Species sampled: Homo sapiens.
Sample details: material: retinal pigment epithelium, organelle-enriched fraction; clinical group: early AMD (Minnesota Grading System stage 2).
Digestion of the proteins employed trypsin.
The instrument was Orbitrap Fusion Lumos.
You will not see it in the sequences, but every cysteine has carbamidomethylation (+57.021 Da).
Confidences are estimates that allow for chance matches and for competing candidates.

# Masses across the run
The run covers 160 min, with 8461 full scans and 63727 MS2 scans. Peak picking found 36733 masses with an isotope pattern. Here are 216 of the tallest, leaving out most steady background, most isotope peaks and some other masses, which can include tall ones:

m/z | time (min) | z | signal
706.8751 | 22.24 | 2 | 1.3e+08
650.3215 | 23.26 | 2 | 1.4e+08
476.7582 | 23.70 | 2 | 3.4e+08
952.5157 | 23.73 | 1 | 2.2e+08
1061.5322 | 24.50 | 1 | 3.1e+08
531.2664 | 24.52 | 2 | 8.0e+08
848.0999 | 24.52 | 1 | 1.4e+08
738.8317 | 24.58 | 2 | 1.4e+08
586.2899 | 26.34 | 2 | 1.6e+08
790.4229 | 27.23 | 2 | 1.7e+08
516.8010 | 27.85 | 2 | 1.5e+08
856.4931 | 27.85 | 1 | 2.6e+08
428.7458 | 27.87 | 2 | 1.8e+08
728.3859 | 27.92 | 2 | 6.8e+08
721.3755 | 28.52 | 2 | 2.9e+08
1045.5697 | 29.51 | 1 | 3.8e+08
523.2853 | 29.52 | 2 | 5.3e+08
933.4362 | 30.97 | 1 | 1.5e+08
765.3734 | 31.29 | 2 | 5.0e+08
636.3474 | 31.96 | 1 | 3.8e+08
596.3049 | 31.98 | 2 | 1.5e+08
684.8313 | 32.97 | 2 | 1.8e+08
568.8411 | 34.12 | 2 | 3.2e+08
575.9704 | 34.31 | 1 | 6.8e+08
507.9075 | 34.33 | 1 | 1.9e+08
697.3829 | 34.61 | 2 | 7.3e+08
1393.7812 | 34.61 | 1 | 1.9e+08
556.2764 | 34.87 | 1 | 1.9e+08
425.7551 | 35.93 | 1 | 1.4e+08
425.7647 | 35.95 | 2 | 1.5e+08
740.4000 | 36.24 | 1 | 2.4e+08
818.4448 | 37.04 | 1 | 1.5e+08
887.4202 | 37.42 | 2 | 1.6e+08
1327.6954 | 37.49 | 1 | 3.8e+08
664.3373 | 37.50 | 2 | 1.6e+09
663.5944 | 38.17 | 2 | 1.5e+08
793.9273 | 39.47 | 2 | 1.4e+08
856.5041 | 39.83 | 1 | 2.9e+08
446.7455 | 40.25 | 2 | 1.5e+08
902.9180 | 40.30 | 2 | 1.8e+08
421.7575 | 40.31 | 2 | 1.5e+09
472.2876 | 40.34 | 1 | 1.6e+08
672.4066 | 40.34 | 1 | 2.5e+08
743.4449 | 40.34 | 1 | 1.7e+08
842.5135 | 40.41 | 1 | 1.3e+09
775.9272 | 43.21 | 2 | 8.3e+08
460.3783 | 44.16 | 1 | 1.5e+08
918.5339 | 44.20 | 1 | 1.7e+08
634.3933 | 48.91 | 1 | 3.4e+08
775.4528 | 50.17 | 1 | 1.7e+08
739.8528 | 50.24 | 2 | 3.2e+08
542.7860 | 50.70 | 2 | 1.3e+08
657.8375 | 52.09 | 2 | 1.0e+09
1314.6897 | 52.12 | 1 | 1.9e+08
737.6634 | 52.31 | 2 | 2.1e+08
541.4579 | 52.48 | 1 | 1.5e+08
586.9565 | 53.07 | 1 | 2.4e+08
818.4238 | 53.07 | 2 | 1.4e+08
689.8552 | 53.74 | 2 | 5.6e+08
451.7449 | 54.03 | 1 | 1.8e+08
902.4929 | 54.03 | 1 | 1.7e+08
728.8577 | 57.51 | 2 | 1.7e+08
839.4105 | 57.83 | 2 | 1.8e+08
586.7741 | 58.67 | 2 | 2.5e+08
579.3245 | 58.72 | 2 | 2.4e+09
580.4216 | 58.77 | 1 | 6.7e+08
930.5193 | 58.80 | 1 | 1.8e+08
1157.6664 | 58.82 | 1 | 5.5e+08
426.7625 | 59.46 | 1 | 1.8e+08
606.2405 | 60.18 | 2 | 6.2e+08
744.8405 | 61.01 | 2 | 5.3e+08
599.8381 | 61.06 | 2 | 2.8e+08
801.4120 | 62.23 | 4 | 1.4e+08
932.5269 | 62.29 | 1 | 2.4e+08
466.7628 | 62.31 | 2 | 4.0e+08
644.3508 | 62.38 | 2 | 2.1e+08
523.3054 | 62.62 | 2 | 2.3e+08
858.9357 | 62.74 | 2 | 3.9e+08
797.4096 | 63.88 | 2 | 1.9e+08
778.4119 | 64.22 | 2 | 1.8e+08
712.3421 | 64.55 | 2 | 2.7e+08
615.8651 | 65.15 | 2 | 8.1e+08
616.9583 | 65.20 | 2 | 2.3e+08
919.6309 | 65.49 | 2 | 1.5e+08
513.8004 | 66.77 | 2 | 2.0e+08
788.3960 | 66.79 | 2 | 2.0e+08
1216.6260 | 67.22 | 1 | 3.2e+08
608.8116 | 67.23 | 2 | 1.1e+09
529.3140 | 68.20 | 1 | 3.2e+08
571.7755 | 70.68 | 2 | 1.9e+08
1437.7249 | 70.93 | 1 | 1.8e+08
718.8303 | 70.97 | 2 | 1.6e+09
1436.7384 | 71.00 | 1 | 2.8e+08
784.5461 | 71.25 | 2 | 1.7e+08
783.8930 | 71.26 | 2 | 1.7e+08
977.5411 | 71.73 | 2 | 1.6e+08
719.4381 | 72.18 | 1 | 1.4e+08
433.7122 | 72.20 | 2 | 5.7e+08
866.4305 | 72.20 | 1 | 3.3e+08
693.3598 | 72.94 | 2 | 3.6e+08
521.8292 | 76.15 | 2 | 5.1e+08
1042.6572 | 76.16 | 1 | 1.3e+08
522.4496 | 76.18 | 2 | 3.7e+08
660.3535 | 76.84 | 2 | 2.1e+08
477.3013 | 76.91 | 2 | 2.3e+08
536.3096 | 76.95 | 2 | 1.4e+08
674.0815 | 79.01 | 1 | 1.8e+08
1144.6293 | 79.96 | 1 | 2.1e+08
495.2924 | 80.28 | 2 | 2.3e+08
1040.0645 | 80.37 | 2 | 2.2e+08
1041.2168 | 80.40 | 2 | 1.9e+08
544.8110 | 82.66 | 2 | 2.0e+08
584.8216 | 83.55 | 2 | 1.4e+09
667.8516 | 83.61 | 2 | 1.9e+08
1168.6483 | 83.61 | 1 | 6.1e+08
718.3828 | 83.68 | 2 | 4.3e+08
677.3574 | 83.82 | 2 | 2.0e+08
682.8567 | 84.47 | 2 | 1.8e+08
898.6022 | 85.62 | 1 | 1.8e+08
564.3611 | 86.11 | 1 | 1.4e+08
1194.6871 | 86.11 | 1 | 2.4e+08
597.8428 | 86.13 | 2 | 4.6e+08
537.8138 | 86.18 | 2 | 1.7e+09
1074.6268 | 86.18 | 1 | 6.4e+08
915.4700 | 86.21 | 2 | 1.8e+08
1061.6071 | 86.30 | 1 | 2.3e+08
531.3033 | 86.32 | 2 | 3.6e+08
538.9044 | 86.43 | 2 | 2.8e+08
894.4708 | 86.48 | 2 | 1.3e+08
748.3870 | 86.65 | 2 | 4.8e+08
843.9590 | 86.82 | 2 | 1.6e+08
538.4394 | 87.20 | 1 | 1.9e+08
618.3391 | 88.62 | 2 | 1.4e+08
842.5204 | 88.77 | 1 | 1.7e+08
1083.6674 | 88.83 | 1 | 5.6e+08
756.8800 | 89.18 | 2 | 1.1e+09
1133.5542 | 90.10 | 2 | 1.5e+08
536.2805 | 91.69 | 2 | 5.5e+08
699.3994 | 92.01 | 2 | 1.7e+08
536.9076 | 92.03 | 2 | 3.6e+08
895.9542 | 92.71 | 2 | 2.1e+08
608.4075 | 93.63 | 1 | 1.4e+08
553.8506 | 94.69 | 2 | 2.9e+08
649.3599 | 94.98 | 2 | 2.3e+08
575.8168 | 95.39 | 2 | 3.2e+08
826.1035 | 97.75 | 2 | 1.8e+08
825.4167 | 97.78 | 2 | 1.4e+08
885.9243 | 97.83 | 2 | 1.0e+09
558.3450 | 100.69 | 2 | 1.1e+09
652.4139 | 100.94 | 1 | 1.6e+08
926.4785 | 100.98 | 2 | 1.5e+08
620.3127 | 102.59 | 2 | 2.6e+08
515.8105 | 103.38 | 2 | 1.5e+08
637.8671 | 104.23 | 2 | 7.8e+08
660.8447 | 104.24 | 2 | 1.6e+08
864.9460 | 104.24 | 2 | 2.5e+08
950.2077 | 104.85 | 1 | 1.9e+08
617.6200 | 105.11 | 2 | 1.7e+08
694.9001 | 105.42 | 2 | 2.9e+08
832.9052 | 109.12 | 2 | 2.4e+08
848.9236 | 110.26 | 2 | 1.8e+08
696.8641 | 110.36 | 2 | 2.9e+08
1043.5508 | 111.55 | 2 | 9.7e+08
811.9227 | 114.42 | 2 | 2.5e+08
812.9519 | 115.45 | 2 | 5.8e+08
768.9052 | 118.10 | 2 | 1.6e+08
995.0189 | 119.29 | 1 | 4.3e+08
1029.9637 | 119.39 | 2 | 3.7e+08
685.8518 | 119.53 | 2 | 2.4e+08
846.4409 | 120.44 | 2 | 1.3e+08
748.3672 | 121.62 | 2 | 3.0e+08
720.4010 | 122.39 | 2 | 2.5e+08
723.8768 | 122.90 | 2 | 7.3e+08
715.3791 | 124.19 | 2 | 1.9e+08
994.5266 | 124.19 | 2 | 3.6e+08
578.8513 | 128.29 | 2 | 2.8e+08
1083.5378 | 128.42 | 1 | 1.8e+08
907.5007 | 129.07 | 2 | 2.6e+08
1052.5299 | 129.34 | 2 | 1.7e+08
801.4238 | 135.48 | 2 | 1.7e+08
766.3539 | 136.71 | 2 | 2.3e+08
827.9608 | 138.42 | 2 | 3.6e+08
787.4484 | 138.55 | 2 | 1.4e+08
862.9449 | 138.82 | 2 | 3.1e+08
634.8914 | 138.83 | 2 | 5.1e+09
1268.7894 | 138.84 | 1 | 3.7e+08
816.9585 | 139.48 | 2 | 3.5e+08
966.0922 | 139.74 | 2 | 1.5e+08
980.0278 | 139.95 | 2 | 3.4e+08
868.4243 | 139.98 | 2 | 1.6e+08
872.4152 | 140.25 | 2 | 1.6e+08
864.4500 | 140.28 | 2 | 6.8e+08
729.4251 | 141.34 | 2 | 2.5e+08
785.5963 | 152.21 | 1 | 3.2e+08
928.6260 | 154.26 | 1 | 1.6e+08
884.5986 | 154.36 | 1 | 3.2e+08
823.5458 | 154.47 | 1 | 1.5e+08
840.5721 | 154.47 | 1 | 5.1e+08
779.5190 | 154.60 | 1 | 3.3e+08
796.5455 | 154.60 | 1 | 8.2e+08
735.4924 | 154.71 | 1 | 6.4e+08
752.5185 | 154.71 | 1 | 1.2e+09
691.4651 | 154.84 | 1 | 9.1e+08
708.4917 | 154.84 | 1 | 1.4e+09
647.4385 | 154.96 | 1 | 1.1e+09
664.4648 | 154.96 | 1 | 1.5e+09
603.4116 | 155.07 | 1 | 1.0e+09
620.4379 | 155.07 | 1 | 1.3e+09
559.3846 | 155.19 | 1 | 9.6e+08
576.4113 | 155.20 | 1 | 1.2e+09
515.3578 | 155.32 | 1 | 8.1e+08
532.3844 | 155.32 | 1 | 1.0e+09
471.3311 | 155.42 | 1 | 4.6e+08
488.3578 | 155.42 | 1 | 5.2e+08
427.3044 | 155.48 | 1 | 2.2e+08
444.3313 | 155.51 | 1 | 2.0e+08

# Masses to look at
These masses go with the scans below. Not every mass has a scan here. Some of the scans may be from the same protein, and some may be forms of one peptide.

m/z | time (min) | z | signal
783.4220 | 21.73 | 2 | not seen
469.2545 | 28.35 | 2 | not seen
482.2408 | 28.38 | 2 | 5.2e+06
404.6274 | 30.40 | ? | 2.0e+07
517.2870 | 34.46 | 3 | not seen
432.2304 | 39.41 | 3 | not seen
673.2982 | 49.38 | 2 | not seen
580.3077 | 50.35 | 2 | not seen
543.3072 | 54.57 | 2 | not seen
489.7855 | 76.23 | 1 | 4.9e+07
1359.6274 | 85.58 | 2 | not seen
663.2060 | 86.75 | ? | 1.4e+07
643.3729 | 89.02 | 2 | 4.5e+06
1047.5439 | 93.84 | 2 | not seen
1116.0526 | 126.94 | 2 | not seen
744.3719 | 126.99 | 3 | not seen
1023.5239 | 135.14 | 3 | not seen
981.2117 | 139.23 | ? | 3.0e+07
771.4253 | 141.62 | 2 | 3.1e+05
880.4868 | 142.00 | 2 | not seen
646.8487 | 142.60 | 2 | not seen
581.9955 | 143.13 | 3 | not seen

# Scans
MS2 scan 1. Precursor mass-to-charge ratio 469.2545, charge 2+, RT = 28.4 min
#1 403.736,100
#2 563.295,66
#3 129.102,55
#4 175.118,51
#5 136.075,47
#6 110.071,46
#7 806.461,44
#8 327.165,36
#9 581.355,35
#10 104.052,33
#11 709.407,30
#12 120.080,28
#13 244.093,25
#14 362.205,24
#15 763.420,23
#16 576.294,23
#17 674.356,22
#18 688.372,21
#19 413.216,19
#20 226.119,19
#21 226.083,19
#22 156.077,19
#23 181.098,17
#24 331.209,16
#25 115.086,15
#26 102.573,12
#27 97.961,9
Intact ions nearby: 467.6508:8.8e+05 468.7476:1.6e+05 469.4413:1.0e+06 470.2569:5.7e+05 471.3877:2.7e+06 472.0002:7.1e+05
Interpretation: MPQLHGVR
Match confidence: very high, 99%
From: ORM1-like protein 1 (ORMDL1, Q9P0S3)
Ion assignments:
- 403.736: y7++
- 175.118: y1
- 110.071: immonium H
- 806.461: y7
- 581.355: y5
- 104.052: immonium M
- 709.407: y6
- 226.119: int. PQ
- 331.209: y3

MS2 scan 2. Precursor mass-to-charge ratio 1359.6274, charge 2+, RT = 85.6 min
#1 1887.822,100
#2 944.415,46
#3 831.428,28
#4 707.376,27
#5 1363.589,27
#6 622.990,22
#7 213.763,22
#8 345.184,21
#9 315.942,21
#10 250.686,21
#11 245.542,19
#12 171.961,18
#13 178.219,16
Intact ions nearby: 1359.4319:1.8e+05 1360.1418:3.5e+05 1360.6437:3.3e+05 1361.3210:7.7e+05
Interpretation: SEFPSGLIPPSNEPATEHPEPQQET
Match confidence: low, 60%
From: Melanoma inhibitory activity protein 2 (MIA2, Q96PC5), if the peptide is right
Ion assignments:
- 1887.822: y17
- 944.415: y17++
- 831.428: b8
- 1363.589: y12

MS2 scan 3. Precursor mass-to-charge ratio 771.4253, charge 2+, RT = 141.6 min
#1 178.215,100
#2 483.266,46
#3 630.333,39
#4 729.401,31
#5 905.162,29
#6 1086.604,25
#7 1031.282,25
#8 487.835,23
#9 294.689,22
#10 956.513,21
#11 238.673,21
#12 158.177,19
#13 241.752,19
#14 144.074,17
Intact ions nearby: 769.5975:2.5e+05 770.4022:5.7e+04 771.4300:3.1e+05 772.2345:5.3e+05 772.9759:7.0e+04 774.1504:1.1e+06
Interpretation: LFDPINLVFPPGGR
Match confidence: high, 90%
From: Conserved oligomeric Golgi complex subunit 5 (COG5, Q9UP83)
Ion assignments:
- 483.266: y5
- 630.333: y6
- 729.401: y7
- 956.513: y9

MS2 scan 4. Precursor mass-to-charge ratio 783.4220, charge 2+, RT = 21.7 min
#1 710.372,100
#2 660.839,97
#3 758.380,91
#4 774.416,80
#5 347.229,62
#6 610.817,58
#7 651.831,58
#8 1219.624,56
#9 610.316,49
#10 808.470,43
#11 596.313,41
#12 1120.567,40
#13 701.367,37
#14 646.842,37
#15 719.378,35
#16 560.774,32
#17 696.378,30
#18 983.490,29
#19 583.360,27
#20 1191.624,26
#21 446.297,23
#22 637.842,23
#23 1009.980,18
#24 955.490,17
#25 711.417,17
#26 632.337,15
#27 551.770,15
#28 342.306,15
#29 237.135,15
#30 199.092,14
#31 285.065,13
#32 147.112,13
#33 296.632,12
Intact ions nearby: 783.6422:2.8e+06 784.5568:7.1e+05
Interpretation: AREESGKPGAHVTVK
Match confidence: very high, 99%
From: Heterogeneous nuclear ribonucleoproteins A2/B1 (HNRNPA2B1, P22626)
Ion assignments:
- 710.372: b14++
- 660.839: b13++
- 758.380: b7
- 774.416: prec-H2O++
- 347.229: y3
- 610.817: b12++ 13C
- 651.831: b13-H2O++
- 1219.624: b12
- 610.316: b12++
- 808.470: y8
- 1120.567: b11
- 701.367: b14-H2O++
- 560.774: b11++
- 983.490: b10
- 583.360: y5
- 1191.624: a12
- 446.297: y4
- 711.417: y7
- 551.770: b11-H2O++
- 237.135: int. HV
- 147.112: y1

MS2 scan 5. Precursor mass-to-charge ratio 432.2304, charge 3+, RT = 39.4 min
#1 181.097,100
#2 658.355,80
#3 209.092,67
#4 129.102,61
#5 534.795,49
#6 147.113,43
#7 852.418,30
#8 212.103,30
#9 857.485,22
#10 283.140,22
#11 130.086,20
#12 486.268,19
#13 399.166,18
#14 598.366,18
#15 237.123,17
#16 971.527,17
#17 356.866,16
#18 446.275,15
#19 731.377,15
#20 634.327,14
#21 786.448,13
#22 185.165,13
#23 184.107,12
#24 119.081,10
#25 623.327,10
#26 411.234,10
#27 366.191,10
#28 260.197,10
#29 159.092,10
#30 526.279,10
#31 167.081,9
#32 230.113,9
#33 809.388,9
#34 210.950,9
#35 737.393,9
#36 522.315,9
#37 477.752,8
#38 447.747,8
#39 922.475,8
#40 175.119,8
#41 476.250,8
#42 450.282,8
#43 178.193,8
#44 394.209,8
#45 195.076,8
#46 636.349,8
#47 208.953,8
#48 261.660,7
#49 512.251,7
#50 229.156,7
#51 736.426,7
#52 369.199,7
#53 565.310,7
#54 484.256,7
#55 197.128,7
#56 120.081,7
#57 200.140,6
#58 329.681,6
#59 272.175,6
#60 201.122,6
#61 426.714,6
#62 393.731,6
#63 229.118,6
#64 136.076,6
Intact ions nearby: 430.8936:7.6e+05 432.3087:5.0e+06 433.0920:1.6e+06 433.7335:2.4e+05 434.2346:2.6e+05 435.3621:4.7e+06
Interpretation: EPPNAKPDWLK
Match confidence: very high, 99%
From: NADH dehydrogenase [ubiquinone] 1 subunit C1, mitochondrial (NDUFC1, O43677)
Ion assignments:
- 658.355: y5
- 209.092: b2-H2O
- 129.102: y1-H2O
- 534.795: y9++
- 147.113: y1
- 857.485: y7
- 283.140: int. PNA
- 130.086: y1-NH3
- 486.268: y8++
- 399.166: int. PDW
- 971.527: y8
- 356.866: y9+++
- 446.275: y3
- 786.448: y6
- 411.234: int. PNAK
- 260.197: y2
- 159.092: immonium W
- 526.279: y9-NH3++
- 477.752: y8-NH3++
- 512.251: int. PDWL
- 329.681: y5++
- 393.731: y6++

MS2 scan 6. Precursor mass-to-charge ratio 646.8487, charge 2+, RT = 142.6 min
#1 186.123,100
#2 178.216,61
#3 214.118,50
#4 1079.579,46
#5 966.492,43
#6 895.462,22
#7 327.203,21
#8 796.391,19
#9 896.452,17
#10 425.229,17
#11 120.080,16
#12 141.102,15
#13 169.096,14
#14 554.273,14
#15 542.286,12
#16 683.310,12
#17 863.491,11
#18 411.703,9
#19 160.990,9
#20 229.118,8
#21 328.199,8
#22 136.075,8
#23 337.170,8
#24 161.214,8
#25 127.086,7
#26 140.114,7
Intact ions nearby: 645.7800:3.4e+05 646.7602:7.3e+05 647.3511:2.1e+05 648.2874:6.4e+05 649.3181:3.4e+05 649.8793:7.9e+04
Interpretation: NVIAVLEEFMK
Match confidence: very high, 99%
From: Protein Njmu-R1 (C17orf75, Q9HAS0)
Ion assignments:
- 186.123: a2
- 214.118: b2
- 1079.579: y9
- 966.492: y8
- 895.462: y7
- 327.203: b3
- 796.391: y6
- 425.229: y3
- 120.080: immonium F
- 554.273: y4
- 683.310: y5

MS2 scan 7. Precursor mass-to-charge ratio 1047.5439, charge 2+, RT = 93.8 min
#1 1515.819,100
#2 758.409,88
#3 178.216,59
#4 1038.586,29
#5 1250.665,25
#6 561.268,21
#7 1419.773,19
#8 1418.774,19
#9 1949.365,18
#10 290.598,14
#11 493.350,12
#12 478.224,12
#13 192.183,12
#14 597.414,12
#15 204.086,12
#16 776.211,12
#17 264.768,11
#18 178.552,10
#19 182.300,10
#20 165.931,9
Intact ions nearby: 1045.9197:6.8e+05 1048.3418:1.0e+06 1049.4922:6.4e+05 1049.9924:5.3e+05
Interpretation: TGFTATPPAPDSPQEPLVLR
Match confidence: high, 90%
From: Transmembrane and ubiquitin-like domain-containing protein 1 (TMUB1, Q9BVT8)
Ion assignments:
- 1515.819: y14
- 758.409: y14++
- 1038.586: y9
- 1250.665: y11
- 561.268: b6-H2O
- 1419.773: y13 13C
- 1418.774: y13
- 478.224: b5
- 597.414: y5

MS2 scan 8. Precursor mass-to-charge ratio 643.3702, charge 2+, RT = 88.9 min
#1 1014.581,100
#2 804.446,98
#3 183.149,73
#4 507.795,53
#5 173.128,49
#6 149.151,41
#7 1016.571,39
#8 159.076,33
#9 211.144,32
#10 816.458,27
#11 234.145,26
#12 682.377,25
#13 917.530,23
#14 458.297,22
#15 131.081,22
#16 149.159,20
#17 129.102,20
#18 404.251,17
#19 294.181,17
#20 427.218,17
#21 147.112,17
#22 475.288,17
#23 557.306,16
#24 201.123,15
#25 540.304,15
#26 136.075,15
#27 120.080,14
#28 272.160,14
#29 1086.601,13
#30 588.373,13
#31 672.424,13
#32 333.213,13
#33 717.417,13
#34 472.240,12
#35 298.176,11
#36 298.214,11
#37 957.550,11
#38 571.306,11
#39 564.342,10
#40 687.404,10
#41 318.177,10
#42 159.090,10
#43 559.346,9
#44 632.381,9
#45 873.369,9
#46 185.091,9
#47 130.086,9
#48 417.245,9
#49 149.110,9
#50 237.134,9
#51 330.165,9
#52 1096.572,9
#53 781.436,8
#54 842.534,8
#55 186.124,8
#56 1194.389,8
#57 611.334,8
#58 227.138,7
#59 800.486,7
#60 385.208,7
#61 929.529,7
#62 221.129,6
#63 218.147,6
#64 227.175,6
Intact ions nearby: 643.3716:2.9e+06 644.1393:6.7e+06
Interpretation: SALPISEIAAVSK
Match confidence: very high, 99%
From: Trifunctional enzyme subunit alpha, mitochondrial (HADHA, P40939)
Ion assignments:
- 1014.581: y10
- 804.446: y8
- 507.795: y10++
- 159.076: b2
- 234.145: y2
- 917.530: y9
- 131.081: a2
- 129.102: y1-H2O
- 404.251: y4
- 427.218: int. PISE
- 147.112: y1
- 475.288: y5
- 540.304: int. PISEI
- 272.160: b3
- 588.373: y6
- 333.213: y3
- 717.417: y7
- 298.176: int. PIS
- 564.342: y11++
- 130.086: y1-NH3
- 330.165: int. ISE
- 385.208: int. EIAA

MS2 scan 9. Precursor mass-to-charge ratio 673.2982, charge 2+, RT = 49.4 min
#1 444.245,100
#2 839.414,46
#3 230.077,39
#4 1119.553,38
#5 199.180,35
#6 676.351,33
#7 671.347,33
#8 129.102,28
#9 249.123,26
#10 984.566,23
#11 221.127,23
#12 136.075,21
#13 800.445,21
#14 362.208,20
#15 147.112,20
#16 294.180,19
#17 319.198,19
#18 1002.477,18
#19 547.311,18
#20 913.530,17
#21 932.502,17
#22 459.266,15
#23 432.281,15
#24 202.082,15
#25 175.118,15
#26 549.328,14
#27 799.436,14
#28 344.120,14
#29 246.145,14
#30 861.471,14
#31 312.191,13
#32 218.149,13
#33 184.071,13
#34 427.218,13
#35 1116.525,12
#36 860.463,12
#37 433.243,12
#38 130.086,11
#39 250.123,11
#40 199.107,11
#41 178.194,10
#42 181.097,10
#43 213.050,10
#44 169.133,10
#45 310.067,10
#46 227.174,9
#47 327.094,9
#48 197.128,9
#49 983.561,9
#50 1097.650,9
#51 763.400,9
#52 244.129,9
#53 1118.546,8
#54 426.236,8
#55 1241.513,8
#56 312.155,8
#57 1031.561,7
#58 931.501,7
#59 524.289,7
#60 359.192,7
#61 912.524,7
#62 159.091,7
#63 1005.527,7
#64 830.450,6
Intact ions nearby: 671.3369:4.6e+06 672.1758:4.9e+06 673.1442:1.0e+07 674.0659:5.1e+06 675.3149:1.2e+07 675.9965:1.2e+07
Interpretation: NDNYYEDLTAK
Match confidence: very high, 99%
From: NADH dehydrogenase [ubiquinone] flavoprotein 2, mitochondrial (NDUFV2, P19404)
Ion assignments:
- 839.414: y7
- 230.077: b2
- 676.351: y6
- 129.102: y1-H2O
- 136.075: immonium Y
- 147.112: y1
- 319.198: y3
- 1002.477: y8
- 547.311: y5
- 432.281: y4
- 202.082: a2
- 344.120: b3
- 218.149: y2
- 1116.525: y9
- 130.086: y1-NH3
- 213.050: b2-NH3
- 327.094: b3-NH3

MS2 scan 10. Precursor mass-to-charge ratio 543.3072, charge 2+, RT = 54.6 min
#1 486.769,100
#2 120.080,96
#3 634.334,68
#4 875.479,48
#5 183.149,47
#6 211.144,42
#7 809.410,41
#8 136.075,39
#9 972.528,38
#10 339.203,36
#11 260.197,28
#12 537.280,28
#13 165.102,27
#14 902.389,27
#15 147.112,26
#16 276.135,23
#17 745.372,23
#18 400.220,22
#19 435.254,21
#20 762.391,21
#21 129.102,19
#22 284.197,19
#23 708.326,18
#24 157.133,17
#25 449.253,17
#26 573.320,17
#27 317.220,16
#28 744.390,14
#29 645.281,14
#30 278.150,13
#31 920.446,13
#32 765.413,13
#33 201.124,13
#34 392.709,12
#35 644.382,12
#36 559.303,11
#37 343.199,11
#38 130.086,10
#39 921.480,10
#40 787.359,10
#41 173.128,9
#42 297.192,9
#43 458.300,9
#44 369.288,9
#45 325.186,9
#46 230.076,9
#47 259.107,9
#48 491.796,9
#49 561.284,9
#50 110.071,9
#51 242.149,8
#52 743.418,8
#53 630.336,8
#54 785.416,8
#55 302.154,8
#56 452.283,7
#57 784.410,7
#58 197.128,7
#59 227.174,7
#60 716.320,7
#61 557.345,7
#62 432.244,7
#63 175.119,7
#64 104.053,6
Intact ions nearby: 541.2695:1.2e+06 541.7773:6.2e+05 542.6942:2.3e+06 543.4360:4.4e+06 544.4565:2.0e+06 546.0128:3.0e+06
Interpretation: IPLQPHGPGLG
Match confidence: very high, 99%
From: Organic anion transporter 3 (SLC22A8, Q8TCC7)
Ion assignments:
- 486.769: y10++
- 634.334: y7
- 875.479: y9
- 183.149: a2
- 211.144: b2
- 972.528: y10
- 339.203: int. PLQ
- 537.280: y6
- 745.372: y8-NH3
- 400.220: y5
- 762.391: y8
- 449.253: b9++
- 573.320: int. PLQPH
- 559.303: int. PHGPGL
- 343.199: y4
- 325.186: y4-H2O
- 110.071: immonium H
- 242.149: int. LQ
- 743.418: b7
- 630.336: int. PLQPHG
- 452.283: b4

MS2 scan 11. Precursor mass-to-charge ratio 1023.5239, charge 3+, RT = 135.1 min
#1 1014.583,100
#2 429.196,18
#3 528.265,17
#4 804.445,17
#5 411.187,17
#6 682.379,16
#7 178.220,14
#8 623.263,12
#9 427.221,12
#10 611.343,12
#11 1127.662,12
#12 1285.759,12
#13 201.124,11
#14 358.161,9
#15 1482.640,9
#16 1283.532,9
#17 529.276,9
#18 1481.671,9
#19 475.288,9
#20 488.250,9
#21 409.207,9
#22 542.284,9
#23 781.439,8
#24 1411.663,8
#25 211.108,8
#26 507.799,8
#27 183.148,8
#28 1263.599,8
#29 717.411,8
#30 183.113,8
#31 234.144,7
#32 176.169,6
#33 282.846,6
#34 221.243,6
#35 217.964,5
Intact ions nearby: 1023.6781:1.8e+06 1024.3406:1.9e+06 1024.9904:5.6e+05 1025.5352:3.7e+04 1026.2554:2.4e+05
Compared with scan 8, this peptide measures about 1782.82 Da heavier. The peaks in common include scan 8's y2, y5, y7, y8, y10 and y10++.
Interpretation: EVEAVIPDHCIFASNTSALPISEIAAVSK
Match confidence: high, 90%
From: Trifunctional enzyme subunit alpha, mitochondrial (HADHA, P40939)
Ion assignments:
- 1014.583: y10
- 429.196: b4
- 528.265: b5
- 804.445: y8
- 411.187: b4-H2O
- 623.263: int. PDHCI
- 427.221: int. PISE
- 611.343: int. PISEIA
- 1127.662: y11
- 201.124: a2
- 358.161: b3
- 475.288: y5
- 211.108: b2-H2O
- 507.799: y10++
- 1263.599: b11
- 717.411: y7
- 234.144: y2

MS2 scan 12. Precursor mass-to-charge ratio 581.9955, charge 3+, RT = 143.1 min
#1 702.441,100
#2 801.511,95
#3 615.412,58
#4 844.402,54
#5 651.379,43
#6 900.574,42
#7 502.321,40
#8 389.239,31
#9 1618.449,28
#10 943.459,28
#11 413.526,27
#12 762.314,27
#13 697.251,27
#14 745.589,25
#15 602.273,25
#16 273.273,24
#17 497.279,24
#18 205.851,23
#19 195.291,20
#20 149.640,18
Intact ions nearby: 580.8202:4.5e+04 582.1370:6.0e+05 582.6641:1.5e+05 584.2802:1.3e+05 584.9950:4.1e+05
Interpretation: MKNPMLEVVSLLLEK
Match confidence: very high, 99%
From: Lecithin retinol acyltransferase (LRAT, O95237)
Ion assignments:
- 702.441: y6
- 801.511: y7
- 615.412: y5
- 844.402: b7
- 900.574: y8
- 502.321: y4
- 389.239: y3
- 943.459: b8
- 602.273: b5

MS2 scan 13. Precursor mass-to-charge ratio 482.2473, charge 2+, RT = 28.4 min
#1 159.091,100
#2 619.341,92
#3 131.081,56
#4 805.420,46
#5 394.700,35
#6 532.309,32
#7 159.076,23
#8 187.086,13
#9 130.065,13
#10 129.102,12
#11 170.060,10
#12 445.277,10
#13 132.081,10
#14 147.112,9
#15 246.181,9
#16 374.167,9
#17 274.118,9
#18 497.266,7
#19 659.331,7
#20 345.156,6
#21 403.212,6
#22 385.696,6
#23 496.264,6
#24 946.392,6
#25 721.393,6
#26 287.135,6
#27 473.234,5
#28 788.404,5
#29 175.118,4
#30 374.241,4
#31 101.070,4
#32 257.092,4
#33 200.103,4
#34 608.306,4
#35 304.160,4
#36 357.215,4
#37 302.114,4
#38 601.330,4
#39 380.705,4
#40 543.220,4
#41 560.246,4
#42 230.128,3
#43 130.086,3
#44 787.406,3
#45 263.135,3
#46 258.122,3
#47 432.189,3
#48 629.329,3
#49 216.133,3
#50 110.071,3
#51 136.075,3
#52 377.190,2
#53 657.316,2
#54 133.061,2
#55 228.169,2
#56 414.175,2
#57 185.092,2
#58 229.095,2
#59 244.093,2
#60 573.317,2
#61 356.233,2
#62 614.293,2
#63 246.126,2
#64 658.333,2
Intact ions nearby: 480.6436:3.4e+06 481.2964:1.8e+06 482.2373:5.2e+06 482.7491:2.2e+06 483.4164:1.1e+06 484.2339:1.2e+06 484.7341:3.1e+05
Interpretation: SAWSSAQVK
Match confidence: very high, 99%
From: Neutral cholesterol ester hydrolase 1 (NCEH1, Q6PIU2)
Ion assignments:
- 159.091: immonium W
- 619.341: y6
- 131.081: a2
- 805.420: y7
- 394.700: y7-NH3++
- 532.309: y5
- 159.076: b2
- 129.102: y1-H2O
- 445.277: y4
- 147.112: y1
- 246.181: y2
- 374.167: int. SSAQ
- 274.118: int. WS
- 345.156: b3
- 403.212: y7++
- 287.135: int. SAQ
- 374.241: y3
- 101.070: immonium Q
- 200.103: int. AQ
- 357.215: y3-NH3
- 601.330: y6-H2O
- 230.128: int. AW-CO
- 130.086: y1-NH3
- 787.406: y7-H2O
- 258.122: int. AW
- 432.189: b4
- 228.169: y2-H2O
- 414.175: b4-H2O
- 246.126: int. WS-CO

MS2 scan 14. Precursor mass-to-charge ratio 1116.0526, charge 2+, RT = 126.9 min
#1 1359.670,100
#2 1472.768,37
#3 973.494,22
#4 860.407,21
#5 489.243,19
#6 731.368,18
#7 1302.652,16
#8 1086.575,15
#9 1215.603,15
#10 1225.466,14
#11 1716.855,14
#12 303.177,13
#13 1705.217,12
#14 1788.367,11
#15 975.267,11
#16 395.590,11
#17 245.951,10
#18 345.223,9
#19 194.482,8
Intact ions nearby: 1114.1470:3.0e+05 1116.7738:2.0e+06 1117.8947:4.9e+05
Interpretation: IATETDQIGSEIIEELGEQR
Match confidence: very high, 99%
From: Vesicle transport through interaction with t-SNAREs homolog 1B (VTI1B, Q9UEU0)
Ion assignments:
- 1359.670: y12
- 1472.768: y13
- 973.494: y8
- 860.407: y7
- 489.243: y4
- 731.368: y6
- 1302.652: y11
- 1086.575: y9
- 1215.603: y10
- 303.177: y2

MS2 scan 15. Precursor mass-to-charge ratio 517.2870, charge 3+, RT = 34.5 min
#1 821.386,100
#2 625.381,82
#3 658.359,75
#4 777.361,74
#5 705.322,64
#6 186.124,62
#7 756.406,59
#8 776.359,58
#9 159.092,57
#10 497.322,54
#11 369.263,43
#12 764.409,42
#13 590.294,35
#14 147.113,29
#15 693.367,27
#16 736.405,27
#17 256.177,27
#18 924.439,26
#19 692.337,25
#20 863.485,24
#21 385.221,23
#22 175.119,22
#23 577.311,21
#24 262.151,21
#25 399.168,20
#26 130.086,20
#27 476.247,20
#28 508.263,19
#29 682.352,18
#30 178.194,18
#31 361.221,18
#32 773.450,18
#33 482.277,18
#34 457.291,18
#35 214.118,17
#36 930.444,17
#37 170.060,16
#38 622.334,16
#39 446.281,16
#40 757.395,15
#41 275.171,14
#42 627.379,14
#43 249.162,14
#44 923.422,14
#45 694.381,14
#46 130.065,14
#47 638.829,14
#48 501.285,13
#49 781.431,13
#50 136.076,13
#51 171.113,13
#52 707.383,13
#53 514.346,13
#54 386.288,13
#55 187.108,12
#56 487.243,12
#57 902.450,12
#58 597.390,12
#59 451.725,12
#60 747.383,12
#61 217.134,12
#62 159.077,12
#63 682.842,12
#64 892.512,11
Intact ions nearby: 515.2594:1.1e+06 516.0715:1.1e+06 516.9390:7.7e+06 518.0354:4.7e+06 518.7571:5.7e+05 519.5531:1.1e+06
Relative to scan 5, the neutral mass is about 255.17 Da heavier. Recurring here: that scan's y1, y3 and y5.
Interpretation: VREPPNAKPDWLK
Match confidence: very high, 99%
From: NADH dehydrogenase [ubiquinone] 1 subunit C1, mitochondrial (NDUFC1, O43677)
Ion assignments:
- 658.359: y5
- 159.092: immonium W
- 764.409: b7
- 147.113: y1
- 693.367: b6
- 256.177: b2
- 385.221: b3
- 399.168: int. PDW
- 130.086: y1-NH3
- 482.277: b4
- 446.281: y3
- 638.829: y11-H2O++
- 747.383: b7-NH3
- 892.512: b8

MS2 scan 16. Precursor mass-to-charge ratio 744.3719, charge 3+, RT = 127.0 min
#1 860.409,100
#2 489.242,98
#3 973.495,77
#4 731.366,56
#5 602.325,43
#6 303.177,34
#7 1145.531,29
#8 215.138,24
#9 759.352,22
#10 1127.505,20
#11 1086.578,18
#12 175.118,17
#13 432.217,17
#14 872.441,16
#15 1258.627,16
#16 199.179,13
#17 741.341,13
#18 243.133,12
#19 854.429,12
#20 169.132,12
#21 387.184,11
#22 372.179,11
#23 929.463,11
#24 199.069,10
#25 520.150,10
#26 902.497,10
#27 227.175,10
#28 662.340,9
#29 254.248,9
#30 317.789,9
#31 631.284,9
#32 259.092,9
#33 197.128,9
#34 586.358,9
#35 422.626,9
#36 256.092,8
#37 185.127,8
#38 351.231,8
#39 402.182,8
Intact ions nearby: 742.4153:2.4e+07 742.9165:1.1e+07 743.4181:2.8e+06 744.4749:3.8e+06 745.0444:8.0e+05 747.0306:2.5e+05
The same neutral mass as scan 14, in a different charge state and at about the same time. Recurring here: that scan's y2, y4, y6, y7, y8 and y9.
Interpretation: IATETDQIGSEIIEELGEQR
Match confidence: very high, 99%
From: Vesicle transport through interaction with t-SNAREs homolog 1B (VTI1B, Q9UEU0)
Ion assignments:
- 860.409: y7
- 489.242: y4
- 973.495: y8
- 731.366: y6
- 602.325: y5
- 303.177: y2
- 1145.531: b11
- 215.138: int. EI-CO
- 759.352: b7
- 1086.578: y9
- 175.118: y1
- 432.217: y3
- 872.441: b8
- 1258.627: b12
- 199.179: int. II-CO
- 741.341: b7-H2O
- 243.133: int. EI
- 854.429: b8-H2O
- 387.184: int. IGSE
- 929.463: b9
- 227.175: int. II
- 259.092: int. EE
- 185.127: b2

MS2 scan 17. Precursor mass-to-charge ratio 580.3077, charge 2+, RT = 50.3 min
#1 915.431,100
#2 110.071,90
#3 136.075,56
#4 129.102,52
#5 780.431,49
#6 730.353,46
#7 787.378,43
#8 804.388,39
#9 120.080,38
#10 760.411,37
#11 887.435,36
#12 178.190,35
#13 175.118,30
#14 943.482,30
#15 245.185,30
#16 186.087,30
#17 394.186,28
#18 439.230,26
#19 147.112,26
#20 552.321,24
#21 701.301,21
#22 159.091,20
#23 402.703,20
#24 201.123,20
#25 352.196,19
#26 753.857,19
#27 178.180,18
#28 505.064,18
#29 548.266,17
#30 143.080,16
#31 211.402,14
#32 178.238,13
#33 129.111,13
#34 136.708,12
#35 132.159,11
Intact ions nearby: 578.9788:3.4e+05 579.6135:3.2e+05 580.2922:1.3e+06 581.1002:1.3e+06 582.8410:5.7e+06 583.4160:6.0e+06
Interpretation: TIHSYQGQII
Match confidence: very high, 98%
From: Melanoma inhibitory activity protein 2 (MIA2, Q96PC5)
Ion assignments:
- 915.431: b8
- 110.071: immonium H
- 136.075: immonium Y
- 730.353: b6
- 787.378: b7
- 887.435: a8
- 245.185: y2
- 394.186: b7++
- 439.230: b4
- 352.196: b3

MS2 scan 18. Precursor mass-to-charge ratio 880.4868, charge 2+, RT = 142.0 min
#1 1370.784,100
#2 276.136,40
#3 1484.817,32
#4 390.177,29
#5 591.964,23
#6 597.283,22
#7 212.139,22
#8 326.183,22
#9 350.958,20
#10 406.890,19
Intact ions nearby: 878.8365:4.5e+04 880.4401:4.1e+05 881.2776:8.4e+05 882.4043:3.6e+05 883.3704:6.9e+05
Interpretation: M[+15.9949]KNPMLEVVSLLLEK
Match confidence: low, 60%
From: Lecithin retinol acyltransferase (LRAT, O95237), if the peptide is right
Ion assignments:
- 1370.784: y12
- 276.136: b2
- 1484.817: b13
- 390.177: b3
- 212.139: b2-CH4SO
- 326.183: b3-CH4SO

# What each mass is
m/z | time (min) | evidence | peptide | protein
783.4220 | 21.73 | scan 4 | AREESGKPGAHVTVK | HNRNPA2B1
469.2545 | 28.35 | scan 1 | MPQLHGVR | ORMDL1
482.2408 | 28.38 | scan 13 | SAWSSAQVK | NCEH1
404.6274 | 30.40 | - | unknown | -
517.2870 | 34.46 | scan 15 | VREPPNAKPDWLK | NDUFC1
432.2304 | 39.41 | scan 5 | EPPNAKPDWLK | NDUFC1
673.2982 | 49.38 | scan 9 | NDNYYEDLTAK | NDUFV2
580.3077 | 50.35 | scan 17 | TIHSYQGQII | MIA2
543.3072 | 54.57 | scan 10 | IPLQPHGPGLG | SLC22A8
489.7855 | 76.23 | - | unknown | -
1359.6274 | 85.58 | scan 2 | SEFPSGLIPPSNEPATEHPEPQQET (uncertain) | MIA2, if the peptide is right
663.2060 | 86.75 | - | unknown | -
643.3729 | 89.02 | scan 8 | SALPISEIAAVSK | HADHA
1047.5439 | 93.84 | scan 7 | TGFTATPPAPDSPQEPLVLR | TMUB1
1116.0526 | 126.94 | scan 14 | IATETDQIGSEIIEELGEQR | VTI1B
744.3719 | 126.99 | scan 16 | IATETDQIGSEIIEELGEQR | VTI1B
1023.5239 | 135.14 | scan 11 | EVEAVIPDHCIFASNTSALPISEIAAVSK | HADHA
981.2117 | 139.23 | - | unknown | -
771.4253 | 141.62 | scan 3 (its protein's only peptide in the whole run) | LFDPINLVFPPGGR | COG5 (rests on one peptide)
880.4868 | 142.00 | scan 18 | M[+15.9949]KNPMLEVVSLLLEK (uncertain) | LRAT, if the peptide is right
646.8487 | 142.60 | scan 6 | NVIAVLEEFMK | C17orf75
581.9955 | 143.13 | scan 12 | MKNPMLEVVSLLLEK | LRAT

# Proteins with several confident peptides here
- Scans 5 and 15: 2 peptides of NADH dehydrogenase [ubiquinone] 1 subunit C1, mitochondrial (NDUFC1, O43677). These scans cover residues 31-43 of its 76 residues.
- Scans 8 and 11: 2 peptides of Trifunctional enzyme subunit alpha, mitochondrial (HADHA, P40939). These scans cover residues 461-489 of its 763 residues.